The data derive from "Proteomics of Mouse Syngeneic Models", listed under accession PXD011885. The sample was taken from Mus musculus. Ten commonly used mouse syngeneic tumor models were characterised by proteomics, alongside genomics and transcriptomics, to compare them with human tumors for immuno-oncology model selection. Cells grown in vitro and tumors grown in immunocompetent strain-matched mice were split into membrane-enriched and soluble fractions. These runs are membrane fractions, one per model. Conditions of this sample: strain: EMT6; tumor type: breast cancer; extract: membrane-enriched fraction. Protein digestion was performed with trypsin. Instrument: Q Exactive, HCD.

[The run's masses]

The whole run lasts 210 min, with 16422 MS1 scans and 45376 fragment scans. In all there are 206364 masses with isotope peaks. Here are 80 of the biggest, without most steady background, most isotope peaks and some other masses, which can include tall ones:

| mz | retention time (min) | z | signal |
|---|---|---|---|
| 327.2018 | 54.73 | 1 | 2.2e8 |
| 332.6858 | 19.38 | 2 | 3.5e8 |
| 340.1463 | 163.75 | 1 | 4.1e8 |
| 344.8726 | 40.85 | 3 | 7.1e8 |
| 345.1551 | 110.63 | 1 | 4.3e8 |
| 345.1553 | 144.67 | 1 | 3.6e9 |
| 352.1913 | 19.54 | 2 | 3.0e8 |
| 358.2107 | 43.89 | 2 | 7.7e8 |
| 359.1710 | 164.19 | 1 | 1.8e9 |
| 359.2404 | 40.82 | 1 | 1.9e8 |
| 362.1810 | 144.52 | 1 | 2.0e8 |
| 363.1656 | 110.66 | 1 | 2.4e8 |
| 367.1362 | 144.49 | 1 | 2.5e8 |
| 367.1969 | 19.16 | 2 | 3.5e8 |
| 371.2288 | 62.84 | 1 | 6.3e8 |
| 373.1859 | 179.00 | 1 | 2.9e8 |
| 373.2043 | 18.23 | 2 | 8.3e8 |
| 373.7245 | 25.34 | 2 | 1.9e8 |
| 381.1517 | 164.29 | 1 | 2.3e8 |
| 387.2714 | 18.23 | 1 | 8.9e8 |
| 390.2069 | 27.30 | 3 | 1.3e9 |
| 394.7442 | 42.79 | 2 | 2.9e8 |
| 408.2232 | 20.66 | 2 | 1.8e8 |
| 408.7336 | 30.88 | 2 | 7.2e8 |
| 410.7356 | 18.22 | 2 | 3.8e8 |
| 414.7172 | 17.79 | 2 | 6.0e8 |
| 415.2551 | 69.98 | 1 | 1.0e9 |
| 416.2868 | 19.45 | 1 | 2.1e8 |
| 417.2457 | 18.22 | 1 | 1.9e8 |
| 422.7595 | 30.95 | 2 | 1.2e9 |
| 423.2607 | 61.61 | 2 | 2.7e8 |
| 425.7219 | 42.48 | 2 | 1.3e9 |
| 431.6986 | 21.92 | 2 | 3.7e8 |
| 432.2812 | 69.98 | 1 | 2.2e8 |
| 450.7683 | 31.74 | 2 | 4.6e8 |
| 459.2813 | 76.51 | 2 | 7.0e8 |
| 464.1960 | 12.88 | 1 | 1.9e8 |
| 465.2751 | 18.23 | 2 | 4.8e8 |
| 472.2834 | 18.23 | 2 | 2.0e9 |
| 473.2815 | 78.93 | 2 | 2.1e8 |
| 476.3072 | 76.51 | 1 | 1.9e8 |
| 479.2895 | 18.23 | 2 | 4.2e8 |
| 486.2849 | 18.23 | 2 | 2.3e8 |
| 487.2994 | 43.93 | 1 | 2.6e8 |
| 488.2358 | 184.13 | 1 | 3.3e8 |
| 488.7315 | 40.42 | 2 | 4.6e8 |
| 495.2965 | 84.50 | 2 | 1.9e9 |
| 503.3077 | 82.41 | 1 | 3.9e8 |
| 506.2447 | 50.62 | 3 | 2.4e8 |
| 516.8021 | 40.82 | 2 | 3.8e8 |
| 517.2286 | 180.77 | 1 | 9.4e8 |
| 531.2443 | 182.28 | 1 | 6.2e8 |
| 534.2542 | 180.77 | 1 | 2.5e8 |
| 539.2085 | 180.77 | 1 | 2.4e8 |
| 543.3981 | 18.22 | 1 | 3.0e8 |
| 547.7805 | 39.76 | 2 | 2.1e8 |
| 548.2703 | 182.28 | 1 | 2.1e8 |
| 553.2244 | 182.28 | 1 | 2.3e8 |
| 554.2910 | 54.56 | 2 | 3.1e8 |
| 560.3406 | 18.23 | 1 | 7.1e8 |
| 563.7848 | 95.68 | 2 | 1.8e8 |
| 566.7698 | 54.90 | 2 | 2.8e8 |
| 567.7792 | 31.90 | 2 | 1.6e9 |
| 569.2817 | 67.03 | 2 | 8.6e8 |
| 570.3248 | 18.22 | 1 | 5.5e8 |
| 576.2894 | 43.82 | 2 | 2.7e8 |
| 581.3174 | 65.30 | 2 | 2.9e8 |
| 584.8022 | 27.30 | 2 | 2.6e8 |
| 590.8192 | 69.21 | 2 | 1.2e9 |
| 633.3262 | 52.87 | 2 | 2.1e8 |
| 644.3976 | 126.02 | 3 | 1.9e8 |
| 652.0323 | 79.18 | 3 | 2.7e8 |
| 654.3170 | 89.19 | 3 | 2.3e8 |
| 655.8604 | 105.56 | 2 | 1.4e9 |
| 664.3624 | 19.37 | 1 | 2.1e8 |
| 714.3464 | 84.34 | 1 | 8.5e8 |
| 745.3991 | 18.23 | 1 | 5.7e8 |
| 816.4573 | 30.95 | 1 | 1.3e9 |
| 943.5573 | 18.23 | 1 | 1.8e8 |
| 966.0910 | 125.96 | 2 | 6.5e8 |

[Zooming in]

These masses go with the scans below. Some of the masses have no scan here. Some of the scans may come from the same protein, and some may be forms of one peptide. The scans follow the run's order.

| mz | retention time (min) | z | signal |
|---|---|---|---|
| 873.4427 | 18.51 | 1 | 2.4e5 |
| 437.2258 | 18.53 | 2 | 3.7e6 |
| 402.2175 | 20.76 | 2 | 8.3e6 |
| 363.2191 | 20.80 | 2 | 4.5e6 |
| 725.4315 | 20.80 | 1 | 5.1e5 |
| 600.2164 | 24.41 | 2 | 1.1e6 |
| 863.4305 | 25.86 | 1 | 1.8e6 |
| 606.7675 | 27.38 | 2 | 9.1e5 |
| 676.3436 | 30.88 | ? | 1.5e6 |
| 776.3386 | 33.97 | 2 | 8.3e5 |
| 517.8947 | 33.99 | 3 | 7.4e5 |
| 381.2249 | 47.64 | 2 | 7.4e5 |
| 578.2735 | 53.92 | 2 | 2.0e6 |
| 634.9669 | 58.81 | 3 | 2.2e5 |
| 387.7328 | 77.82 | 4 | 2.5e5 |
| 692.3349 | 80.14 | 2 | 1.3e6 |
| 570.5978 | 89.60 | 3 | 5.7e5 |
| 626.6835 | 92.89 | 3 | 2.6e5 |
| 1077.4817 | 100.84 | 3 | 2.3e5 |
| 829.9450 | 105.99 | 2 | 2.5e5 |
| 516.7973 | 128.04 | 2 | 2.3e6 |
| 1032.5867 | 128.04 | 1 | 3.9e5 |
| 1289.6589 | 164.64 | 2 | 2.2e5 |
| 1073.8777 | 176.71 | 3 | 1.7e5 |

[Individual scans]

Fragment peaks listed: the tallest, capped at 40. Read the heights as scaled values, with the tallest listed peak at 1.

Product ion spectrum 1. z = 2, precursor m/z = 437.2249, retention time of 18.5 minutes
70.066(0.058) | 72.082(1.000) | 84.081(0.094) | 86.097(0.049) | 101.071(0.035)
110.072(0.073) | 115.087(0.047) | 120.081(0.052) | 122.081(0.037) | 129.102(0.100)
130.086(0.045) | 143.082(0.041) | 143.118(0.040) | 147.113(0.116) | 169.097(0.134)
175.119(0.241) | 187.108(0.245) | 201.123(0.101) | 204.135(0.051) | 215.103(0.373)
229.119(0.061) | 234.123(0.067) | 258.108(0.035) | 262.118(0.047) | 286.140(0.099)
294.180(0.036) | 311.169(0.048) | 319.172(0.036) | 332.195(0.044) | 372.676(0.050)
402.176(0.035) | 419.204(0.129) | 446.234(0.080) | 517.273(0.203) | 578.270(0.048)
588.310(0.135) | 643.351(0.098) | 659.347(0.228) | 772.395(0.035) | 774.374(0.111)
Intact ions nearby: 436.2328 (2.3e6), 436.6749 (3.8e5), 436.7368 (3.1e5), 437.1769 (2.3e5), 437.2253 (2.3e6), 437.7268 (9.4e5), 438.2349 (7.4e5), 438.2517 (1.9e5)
Peak identities:
  147.113 y1
  204.135 y2
  332.195 y3
  446.234 y4
  517.273 y5
  588.310 y6
  659.347 y7
  774.374 y8
  215.103 b2
  286.140 b3
  129.102 y1-H2O
  130.086 y1-NH3
  187.108 a2
  115.087 internal AA-CO
  143.082 internal AA
  258.108 internal DAA
  72.082 V immonium
  84.081 K-NH3 immonium
  101.071 Q immonium
Putative IDs: {"VDAAANQGK": "very high"}

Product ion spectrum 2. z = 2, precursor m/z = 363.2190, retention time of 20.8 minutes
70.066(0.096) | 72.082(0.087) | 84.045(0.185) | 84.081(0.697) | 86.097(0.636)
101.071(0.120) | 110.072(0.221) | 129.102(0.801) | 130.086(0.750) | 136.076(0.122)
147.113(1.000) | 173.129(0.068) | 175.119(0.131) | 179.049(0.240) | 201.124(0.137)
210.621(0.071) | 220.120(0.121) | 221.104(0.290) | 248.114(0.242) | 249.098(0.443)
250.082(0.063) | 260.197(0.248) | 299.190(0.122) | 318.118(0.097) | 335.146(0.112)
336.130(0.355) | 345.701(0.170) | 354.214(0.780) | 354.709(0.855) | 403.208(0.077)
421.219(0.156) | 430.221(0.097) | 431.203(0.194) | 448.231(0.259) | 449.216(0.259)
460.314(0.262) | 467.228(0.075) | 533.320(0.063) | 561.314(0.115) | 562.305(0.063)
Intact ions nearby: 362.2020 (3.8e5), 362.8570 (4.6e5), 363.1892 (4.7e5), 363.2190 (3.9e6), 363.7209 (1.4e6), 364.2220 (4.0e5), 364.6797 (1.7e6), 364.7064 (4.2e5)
Peak identities:
  147.113 y1
  260.197 y2
  460.314 y4
  299.190 y5++
  129.102 y1-H2O
  130.086 y1-NH3
  248.114 b3-H2O
  335.146 b4-H2O
  448.231 b5-H2O
  561.314 b6-H2O
  101.071 a2
  354.214 precursor-H2O++
  354.709 precursor-NH3++
  173.129 internal SL-CO
  201.124 internal SL
  84.081 K-NH3 immonium
  86.097 L/I immonium
  110.072 H immonium
Putative IDs: {"AGHSLIK": "very high"}

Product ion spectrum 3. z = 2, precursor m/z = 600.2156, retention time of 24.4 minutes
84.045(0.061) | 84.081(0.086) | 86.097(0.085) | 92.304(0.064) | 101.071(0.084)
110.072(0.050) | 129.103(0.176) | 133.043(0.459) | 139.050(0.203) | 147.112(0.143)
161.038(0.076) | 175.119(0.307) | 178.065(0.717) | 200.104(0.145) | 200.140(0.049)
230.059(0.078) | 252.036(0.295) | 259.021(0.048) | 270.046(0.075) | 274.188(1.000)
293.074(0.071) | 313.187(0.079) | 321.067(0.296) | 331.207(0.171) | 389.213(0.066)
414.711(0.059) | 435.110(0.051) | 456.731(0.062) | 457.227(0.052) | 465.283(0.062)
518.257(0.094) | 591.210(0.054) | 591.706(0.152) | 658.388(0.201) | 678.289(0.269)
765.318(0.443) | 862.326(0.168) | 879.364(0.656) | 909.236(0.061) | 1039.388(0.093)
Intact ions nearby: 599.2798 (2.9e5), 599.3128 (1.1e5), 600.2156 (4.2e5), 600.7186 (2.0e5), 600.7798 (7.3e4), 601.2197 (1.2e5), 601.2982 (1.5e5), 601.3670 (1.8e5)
Peak identities:
  175.119 y1
  274.188 y2
  389.213 y3
  518.257 y4
  678.289 y5
  765.318 y6
  879.364 y7
  1039.388 y8
  321.067 b2
  435.110 b3
  862.326 y7-NH3
  133.043 a1
  293.074 a2
  591.210 precursor-H2O++
  591.706 precursor-NH3++
  84.045 E-H2O immonium
Putative IDs: {"C[Carbamidomethyl]C[Carbamidomethyl]NSC[Carbamidomethyl]EDVR": "very high"}

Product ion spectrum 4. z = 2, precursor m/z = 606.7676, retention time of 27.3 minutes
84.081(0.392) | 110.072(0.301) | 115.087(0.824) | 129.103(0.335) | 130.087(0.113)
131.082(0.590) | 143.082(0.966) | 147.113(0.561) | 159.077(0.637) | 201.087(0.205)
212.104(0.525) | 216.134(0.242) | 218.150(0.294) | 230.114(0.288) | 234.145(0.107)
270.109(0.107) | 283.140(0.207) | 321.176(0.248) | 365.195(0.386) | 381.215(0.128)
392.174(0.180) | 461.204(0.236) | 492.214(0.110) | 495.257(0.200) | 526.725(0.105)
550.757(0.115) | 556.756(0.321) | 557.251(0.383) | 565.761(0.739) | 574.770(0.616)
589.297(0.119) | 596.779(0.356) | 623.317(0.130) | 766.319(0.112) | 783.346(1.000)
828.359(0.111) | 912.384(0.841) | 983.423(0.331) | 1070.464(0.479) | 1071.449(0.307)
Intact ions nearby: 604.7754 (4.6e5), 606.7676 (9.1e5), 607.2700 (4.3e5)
Peak identities:
  147.113 y1
  218.150 y2
  381.215 y3
  495.257 y4
  623.317 y5
  783.346 y6
  392.174 y6++
  912.384 y7
  983.423 y8
  492.214 y8++
  1070.464 y9
  143.082 b2
  230.114 b3
  129.103 y1-H2O
  130.087 y1-NH3
  766.319 y6-NH3
  526.725 y9-H2O++
  212.104 b3-H2O
  283.140 b4-H2O
  115.087 a2
  131.082 internal AS-CO
  159.077 internal AS
  201.087 internal AE
  84.081 K-NH3 immonium
Putative IDs: {"AASAEC[Carbamidomethyl]QNYAK": "very high"}

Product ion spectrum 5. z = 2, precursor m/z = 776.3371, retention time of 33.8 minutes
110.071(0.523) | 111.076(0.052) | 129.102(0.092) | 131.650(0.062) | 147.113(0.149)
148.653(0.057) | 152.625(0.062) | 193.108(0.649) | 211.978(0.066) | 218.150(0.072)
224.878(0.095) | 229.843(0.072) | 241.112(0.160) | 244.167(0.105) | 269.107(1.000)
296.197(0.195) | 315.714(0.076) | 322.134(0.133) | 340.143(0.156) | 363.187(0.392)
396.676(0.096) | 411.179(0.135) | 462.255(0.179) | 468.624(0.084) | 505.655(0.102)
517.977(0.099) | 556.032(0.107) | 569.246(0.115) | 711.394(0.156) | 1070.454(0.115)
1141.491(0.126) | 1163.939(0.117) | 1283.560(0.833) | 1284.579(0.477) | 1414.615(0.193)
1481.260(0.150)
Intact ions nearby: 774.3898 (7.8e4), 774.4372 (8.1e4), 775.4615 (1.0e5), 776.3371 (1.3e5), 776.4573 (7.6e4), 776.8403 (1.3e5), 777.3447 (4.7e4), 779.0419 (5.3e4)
Compared with scan 4, this peptide measures about 339.14 Da heavier. Recurring here: scan 4's y1, y2 and y9. Moved by the same mass: scan 4's b3 to 569.246 (b6 here).
Peak identities:
  147.113 y1
  218.150 y2
  1070.454 y9
  1141.491 y10
  1283.560 y12
  1414.615 y13
  269.107 b2
  340.143 b3
  411.179 b4
  569.246 b6
  129.102 y1-H2O
  322.134 b3-H2O
  241.112 a2
  110.071 H immonium
  111.076 H immonium 13C
Putative IDs: {"HMAAASAEC[Carbamidomethyl]QNYAK": "very high"}

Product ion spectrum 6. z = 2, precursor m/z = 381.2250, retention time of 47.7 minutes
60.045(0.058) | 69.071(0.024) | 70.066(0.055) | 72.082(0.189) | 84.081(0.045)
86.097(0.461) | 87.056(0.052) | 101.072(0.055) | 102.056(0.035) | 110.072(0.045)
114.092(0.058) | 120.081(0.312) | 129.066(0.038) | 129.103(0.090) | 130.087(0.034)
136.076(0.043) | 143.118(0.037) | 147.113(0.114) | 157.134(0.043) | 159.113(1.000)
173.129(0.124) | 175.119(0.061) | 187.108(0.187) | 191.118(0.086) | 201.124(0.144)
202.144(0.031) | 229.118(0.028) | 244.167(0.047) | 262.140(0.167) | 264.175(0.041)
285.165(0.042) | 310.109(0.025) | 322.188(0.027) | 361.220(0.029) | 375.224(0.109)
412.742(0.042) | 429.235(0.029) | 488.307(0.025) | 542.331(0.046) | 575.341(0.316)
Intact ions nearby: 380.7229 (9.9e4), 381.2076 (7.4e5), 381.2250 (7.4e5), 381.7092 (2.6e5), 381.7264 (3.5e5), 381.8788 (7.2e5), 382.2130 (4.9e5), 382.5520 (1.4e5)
Peak identities:
  147.113 y1
  262.140 y2
  375.224 y3
  488.307 y4
  575.341 y5
  187.108 b2
  129.103 y1-H2O
  130.087 y1-NH3
  60.045 a1
  159.113 a2
  173.129 internal SL-CO
  201.124 internal SL
  229.118 internal LD
  429.235 internal SLLD
  72.082 V immonium
  84.081 K-NH3 immonium
  86.097 L/I immonium
Putative IDs: {"SVSLLDK": "very high"}

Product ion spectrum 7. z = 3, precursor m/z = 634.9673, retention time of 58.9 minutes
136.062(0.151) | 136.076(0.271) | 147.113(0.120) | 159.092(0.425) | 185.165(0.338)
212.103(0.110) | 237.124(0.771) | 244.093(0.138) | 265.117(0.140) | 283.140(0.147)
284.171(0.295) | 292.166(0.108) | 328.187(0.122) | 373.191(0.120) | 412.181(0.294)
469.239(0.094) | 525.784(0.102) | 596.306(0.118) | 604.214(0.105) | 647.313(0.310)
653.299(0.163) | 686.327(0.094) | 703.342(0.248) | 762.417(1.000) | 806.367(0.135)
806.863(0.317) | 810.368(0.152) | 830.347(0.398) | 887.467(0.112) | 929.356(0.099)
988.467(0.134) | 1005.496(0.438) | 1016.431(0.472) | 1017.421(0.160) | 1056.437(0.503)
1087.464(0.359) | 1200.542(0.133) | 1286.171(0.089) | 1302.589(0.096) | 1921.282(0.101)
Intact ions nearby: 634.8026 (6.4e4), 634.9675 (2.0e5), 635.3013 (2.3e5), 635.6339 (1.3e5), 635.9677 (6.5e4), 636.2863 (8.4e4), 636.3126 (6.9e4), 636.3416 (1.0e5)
Peak identities:
  147.113 y1
  284.171 y2
  830.347 y6
  1016.431 y7
  1087.464 y8
  1200.542 y9
  806.367 y13++
  292.166 b2
  703.342 b6
  887.467 b8
  810.368 b13++
  283.140 internal PNA
  412.181 internal PNAE
  596.306 internal PNAELA
  136.076 Y immonium
  159.092 W immonium
Putative IDs: {"KYPNAELAWC[Carbamidomethyl]QEEHK": "very high"}

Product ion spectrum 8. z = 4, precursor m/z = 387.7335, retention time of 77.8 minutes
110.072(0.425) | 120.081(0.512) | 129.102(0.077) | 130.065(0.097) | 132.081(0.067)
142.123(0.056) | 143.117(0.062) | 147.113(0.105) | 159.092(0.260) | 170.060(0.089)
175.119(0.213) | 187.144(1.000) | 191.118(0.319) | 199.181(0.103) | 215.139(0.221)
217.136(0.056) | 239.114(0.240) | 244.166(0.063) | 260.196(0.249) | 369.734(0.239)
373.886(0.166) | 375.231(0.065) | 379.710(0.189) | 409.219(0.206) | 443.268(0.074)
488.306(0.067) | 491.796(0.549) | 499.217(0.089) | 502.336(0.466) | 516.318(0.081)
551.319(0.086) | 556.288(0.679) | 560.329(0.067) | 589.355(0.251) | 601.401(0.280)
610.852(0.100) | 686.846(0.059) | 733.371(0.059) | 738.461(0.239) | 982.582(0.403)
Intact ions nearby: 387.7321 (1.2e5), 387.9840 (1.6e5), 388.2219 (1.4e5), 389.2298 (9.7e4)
Peak identities:
  175.119 y1
  502.336 y4
  601.401 y5
  738.461 y6
  369.734 y6++
  443.268 y7++
  982.582 y8
  491.796 y8++
  560.329 y9++
  373.886 y9+++
  610.852 y10++
  215.139 b2
  551.319 y9-H2O++
  187.144 a2
  239.114 internal TH
  110.072 H immonium
  120.081 F immonium
Putative IDs: {"TLITHPFHVITLR": "very high"}

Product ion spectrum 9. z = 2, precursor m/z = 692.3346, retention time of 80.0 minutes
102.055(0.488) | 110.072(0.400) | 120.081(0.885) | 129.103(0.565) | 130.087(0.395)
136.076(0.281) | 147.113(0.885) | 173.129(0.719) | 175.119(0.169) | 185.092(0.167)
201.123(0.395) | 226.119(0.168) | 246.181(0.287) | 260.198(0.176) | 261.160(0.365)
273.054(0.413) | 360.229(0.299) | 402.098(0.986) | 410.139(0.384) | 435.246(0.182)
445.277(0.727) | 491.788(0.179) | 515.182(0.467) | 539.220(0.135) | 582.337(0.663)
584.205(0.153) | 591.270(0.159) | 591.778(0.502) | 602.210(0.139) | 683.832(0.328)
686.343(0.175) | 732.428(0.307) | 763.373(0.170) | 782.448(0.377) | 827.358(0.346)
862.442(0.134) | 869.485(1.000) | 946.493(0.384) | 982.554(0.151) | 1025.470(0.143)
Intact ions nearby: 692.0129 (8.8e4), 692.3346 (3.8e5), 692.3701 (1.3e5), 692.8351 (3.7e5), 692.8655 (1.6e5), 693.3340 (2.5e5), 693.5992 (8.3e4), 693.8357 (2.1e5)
Peak identities:
  147.113 y1
  260.198 y2
  445.277 y4
  582.337 y5
  782.448 y7
  869.485 y8
  435.246 y8++
  491.788 y9++
  273.054 b2
  402.098 b3
  515.182 b4
  602.210 b5
  129.103 y1-H2O
  130.087 y1-NH3
  584.205 b5-H2O
  173.129 internal LS-CO
  201.123 internal LS
  102.055 E immonium
  110.072 H immonium
Putative IDs: {"C[Pyro-carbamidomethyl]EELSSLHGQLK": "moderate"}

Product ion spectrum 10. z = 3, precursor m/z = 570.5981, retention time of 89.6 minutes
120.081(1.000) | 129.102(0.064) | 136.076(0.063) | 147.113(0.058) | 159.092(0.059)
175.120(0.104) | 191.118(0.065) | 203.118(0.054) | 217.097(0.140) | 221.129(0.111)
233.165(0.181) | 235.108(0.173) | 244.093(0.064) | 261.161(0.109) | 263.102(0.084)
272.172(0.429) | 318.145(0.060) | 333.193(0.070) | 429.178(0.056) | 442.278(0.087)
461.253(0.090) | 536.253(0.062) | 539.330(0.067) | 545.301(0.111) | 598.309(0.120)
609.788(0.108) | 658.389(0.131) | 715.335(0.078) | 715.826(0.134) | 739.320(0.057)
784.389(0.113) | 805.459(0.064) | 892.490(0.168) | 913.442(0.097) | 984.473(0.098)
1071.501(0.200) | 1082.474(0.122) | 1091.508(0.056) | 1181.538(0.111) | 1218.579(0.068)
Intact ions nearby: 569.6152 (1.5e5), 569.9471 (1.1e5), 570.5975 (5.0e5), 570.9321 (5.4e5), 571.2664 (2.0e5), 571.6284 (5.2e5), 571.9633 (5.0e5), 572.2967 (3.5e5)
Peak identities:
  147.113 y1
  333.193 y2
  461.253 y3
  598.309 y4
  784.389 y5
  913.442 y6
  984.473 y7
  1071.501 y8
  536.253 y8++
  1218.579 y9
  609.788 y9++
  263.102 b2
  129.102 y1-H2O
  715.335 y11-H2O++
  715.826 y11-NH3++
  235.108 a2
  244.093 internal DQ
  120.081 F immonium
  159.092 W immonium
Putative IDs: {"FDQTFSAEWHQWK": "very high"}

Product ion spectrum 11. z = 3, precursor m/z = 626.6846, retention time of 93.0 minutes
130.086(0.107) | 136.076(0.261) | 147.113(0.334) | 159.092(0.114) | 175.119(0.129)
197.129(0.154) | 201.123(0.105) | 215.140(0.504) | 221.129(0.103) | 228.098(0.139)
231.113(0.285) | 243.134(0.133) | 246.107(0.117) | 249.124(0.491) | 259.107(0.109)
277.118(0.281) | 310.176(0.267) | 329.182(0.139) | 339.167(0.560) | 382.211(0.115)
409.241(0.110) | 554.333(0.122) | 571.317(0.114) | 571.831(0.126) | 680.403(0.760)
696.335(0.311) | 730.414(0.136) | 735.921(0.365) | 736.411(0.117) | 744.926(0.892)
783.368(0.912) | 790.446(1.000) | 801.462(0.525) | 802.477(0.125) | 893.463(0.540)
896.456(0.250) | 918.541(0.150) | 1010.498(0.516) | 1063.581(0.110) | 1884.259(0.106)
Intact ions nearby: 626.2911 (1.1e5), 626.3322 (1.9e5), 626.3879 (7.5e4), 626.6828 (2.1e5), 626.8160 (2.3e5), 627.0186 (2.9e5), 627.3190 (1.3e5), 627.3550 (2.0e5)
Peak identities:
  147.113 y1
  310.176 y2
  409.241 y3
  790.446 y7
  918.541 y8
  680.403 y12++
  744.926 y13++
  801.462 y14++
  277.118 b2
  130.086 y1-NH3
  571.831 y10-NH3++
  735.921 y13-H2O++
  736.411 y13-NH3++
  259.107 b2-H2O
  249.124 a2
  201.123 internal SL
  215.140 internal IE-CO
  243.134 internal IE
  329.182 internal SLQ
  382.211 internal PGQV
  136.076 Y immonium
Putative IDs: {"EFIESLQLKPGQVVYK": "very high"}

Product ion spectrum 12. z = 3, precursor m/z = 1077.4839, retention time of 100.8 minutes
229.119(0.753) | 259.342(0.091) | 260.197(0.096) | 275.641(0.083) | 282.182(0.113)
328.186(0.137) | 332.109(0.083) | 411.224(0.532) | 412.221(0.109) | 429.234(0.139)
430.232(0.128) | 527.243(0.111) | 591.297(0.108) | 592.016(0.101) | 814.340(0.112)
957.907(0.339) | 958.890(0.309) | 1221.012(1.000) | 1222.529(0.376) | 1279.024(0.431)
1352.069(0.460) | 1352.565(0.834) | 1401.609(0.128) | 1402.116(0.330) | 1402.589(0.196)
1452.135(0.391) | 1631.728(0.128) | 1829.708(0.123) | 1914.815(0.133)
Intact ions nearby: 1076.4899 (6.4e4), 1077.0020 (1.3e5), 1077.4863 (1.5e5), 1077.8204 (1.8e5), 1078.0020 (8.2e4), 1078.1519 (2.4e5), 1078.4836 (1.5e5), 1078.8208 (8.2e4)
Peak identities:
  260.197 y2
  591.297 y5
  1914.815 y16
  957.907 y16++
  1221.012 y21++
  1352.069 y23++
  1401.609 y24++
  1452.135 y25++
  229.119 b2
  328.186 b3
  429.234 b4
  411.224 b4-H2O
  332.109 internal SED
  412.221 internal PNSL
  527.243 internal PNSLD
  1352.565 y23++ 13C
  1402.116 y24++ 13C
Putative IDs: {"VEVTVFDPNSLDPNRC[Carbamidomethyl]ESC[Carbamidomethyl]YGAESEDIK": "high"}

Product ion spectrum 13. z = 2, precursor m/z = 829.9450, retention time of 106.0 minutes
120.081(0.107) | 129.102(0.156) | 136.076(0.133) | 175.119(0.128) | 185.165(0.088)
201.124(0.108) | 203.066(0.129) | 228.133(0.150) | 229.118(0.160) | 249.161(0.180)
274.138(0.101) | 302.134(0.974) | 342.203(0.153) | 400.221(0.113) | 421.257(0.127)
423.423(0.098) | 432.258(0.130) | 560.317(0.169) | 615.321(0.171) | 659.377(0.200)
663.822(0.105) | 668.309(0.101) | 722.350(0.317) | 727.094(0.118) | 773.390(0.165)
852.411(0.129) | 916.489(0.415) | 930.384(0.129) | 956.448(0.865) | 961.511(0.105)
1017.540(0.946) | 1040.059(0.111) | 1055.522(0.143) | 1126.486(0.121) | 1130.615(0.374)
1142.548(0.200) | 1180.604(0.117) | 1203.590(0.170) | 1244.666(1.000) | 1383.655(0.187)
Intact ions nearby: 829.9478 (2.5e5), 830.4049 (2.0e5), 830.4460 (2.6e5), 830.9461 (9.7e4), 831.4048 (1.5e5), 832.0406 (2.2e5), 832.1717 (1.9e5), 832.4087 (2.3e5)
Peak identities:
  432.258 y3
  560.317 y4
  659.377 y5
  916.489 y7
  1017.540 y8
  1130.615 y9
  1244.666 y10
  203.066 b2
  302.134 b3
  129.102 y1-H2O
  274.138 a3
  228.133 internal IN
Putative IDs: {"SDVINLTEQVQWVK": "very high"}
Probably mixed in: LYGPSSVSFADDFVR (2+, m/z 830.41): y1 175.119, y3 421.257, y6 722.350, y8 956.448, y9 1055.522, y10 1142.548, y13 1383.655

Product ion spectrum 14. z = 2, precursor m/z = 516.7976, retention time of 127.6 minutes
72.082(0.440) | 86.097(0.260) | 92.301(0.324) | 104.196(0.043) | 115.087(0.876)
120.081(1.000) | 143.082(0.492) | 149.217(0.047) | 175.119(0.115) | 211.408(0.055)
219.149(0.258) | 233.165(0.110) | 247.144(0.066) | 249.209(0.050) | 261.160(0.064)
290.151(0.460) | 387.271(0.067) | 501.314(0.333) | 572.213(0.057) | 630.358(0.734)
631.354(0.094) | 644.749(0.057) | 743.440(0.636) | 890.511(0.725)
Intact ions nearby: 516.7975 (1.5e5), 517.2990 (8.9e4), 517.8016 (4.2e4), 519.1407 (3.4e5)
Peak identities:
  175.119 y1
  290.151 y2
  501.314 b4
  630.358 b5
  743.440 b6
  86.097 L/I immonium
Putative IDs: {"MKLKEIDR": "high"}

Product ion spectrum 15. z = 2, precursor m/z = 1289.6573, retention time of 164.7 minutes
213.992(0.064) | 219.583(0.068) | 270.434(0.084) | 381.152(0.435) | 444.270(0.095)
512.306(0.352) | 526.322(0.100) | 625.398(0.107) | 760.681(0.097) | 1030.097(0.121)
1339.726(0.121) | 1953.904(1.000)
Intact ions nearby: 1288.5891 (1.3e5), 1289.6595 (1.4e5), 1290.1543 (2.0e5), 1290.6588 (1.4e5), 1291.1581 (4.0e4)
Peak identities:
  1953.904 y17
  512.306 b5
  625.398 b6
Putative IDs: {"LDLVAIPDFEAGAMENWGLLTFR": "low"}

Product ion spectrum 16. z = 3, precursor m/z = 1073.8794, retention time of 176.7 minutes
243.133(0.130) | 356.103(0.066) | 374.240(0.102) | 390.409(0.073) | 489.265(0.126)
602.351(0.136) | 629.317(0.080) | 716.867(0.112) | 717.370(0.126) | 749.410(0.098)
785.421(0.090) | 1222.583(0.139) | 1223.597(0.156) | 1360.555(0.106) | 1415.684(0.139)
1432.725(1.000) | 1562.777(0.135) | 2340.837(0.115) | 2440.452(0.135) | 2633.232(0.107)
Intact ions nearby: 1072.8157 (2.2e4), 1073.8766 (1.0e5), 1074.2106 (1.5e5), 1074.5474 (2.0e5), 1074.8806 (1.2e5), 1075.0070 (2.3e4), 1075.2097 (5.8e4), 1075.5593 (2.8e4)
Peak identities:
  374.240 y3
  489.265 y4
  602.351 y5
  749.410 y6
  1222.583 y10
  1432.725 y12
  716.867 y12++
  1415.684 y12-NH3
  243.133 internal LE
  717.370 y12++ 13C
  1223.597 y10 13C
Putative IDs: {"SSLLDNMIGVGDMVLLEPLNEETFIDNLK": "low"}

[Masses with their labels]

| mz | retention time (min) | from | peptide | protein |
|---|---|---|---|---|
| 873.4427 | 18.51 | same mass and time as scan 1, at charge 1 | VDAAANQGK | Rrbp1 |
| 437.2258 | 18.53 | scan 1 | VDAAANQGK | Rrbp1 |
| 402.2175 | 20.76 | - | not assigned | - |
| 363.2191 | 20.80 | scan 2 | AGHSLIK | Myo1b |
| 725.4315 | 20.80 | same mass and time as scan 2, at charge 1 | AGHSLIK | Myo1b |
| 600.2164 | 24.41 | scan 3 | C[Carbamidomethyl]C[Carbamidomethyl]NSC[Carbamidomethyl]EDVR | Ergic3 |
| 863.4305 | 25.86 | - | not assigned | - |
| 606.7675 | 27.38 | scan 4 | AASAEC[Carbamidomethyl]QNYAK | Rrbp1 |
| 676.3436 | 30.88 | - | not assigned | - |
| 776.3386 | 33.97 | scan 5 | HMAAASAEC[Carbamidomethyl]QNYAK | Rrbp1 |
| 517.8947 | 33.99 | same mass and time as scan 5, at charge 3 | HMAAASAEC[Carbamidomethyl]QNYAK | Rrbp1 |
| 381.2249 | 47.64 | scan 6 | SVSLLDK | Lnpep (or a close relative) |
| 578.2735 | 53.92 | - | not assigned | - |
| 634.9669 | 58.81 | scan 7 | KYPNAELAWC[Carbamidomethyl]QEEHK | Ogdh |
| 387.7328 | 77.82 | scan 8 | TLITHPFHVITLR | Mtch2 |
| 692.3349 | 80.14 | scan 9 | C[Pyro-carbamidomethyl]EELSSLHGQLK (uncertain) | Rrbp1, if the peptide is right |
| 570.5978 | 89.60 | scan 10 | FDQTFSAEWHQWK | Ctsl |
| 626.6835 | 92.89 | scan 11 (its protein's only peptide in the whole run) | EFIESLQLKPGQVVYK | Zdhhc3 (rests on one peptide) |
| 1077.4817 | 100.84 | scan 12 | VEVTVFDPNSLDPNRC[Carbamidomethyl]ESC[Carbamidomethyl]YGAESEDIK | Ergic3 |
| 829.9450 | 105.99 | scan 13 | SDVINLTEQVQWVK | Lnpep |
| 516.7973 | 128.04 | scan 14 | MKLKEIDR | Sec31a |
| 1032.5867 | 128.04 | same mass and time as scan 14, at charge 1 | MKLKEIDR | Sec31a |
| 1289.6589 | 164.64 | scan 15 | LDLVAIPDFEAGAMENWGLLTFR (uncertain) | Lnpep, if the peptide is right |
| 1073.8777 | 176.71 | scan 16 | SSLLDNMIGVGDMVLLEPLNEETFIDNLK (uncertain) | Myo1b, if the peptide is right |

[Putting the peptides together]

- Scans 1, 4 and 5: 3 peptides of Ribosome-binding protein 1 (Rrbp1, Q99PL5). These scans cover residues 793-801 and 1407-1420 of its 1605 residues. Scan 9 may belong here too.
- Scans 3 and 12: 2 peptides of Endoplasmic reticulum-Golgi intermediate compartment protein 3 (Ergic3, Q9CQE7). These scans cover residues 127-163 of its 383 residues.
- Scans 6 and 13: 2 peptides of Leucyl-cystinyl aminopeptidase (Lnpep, Q8C129). These scans cover residues 670-676 and 678-691 of its 1025 residues. 1 of the peptides could also come from a close relative. Scan 15 may belong here too.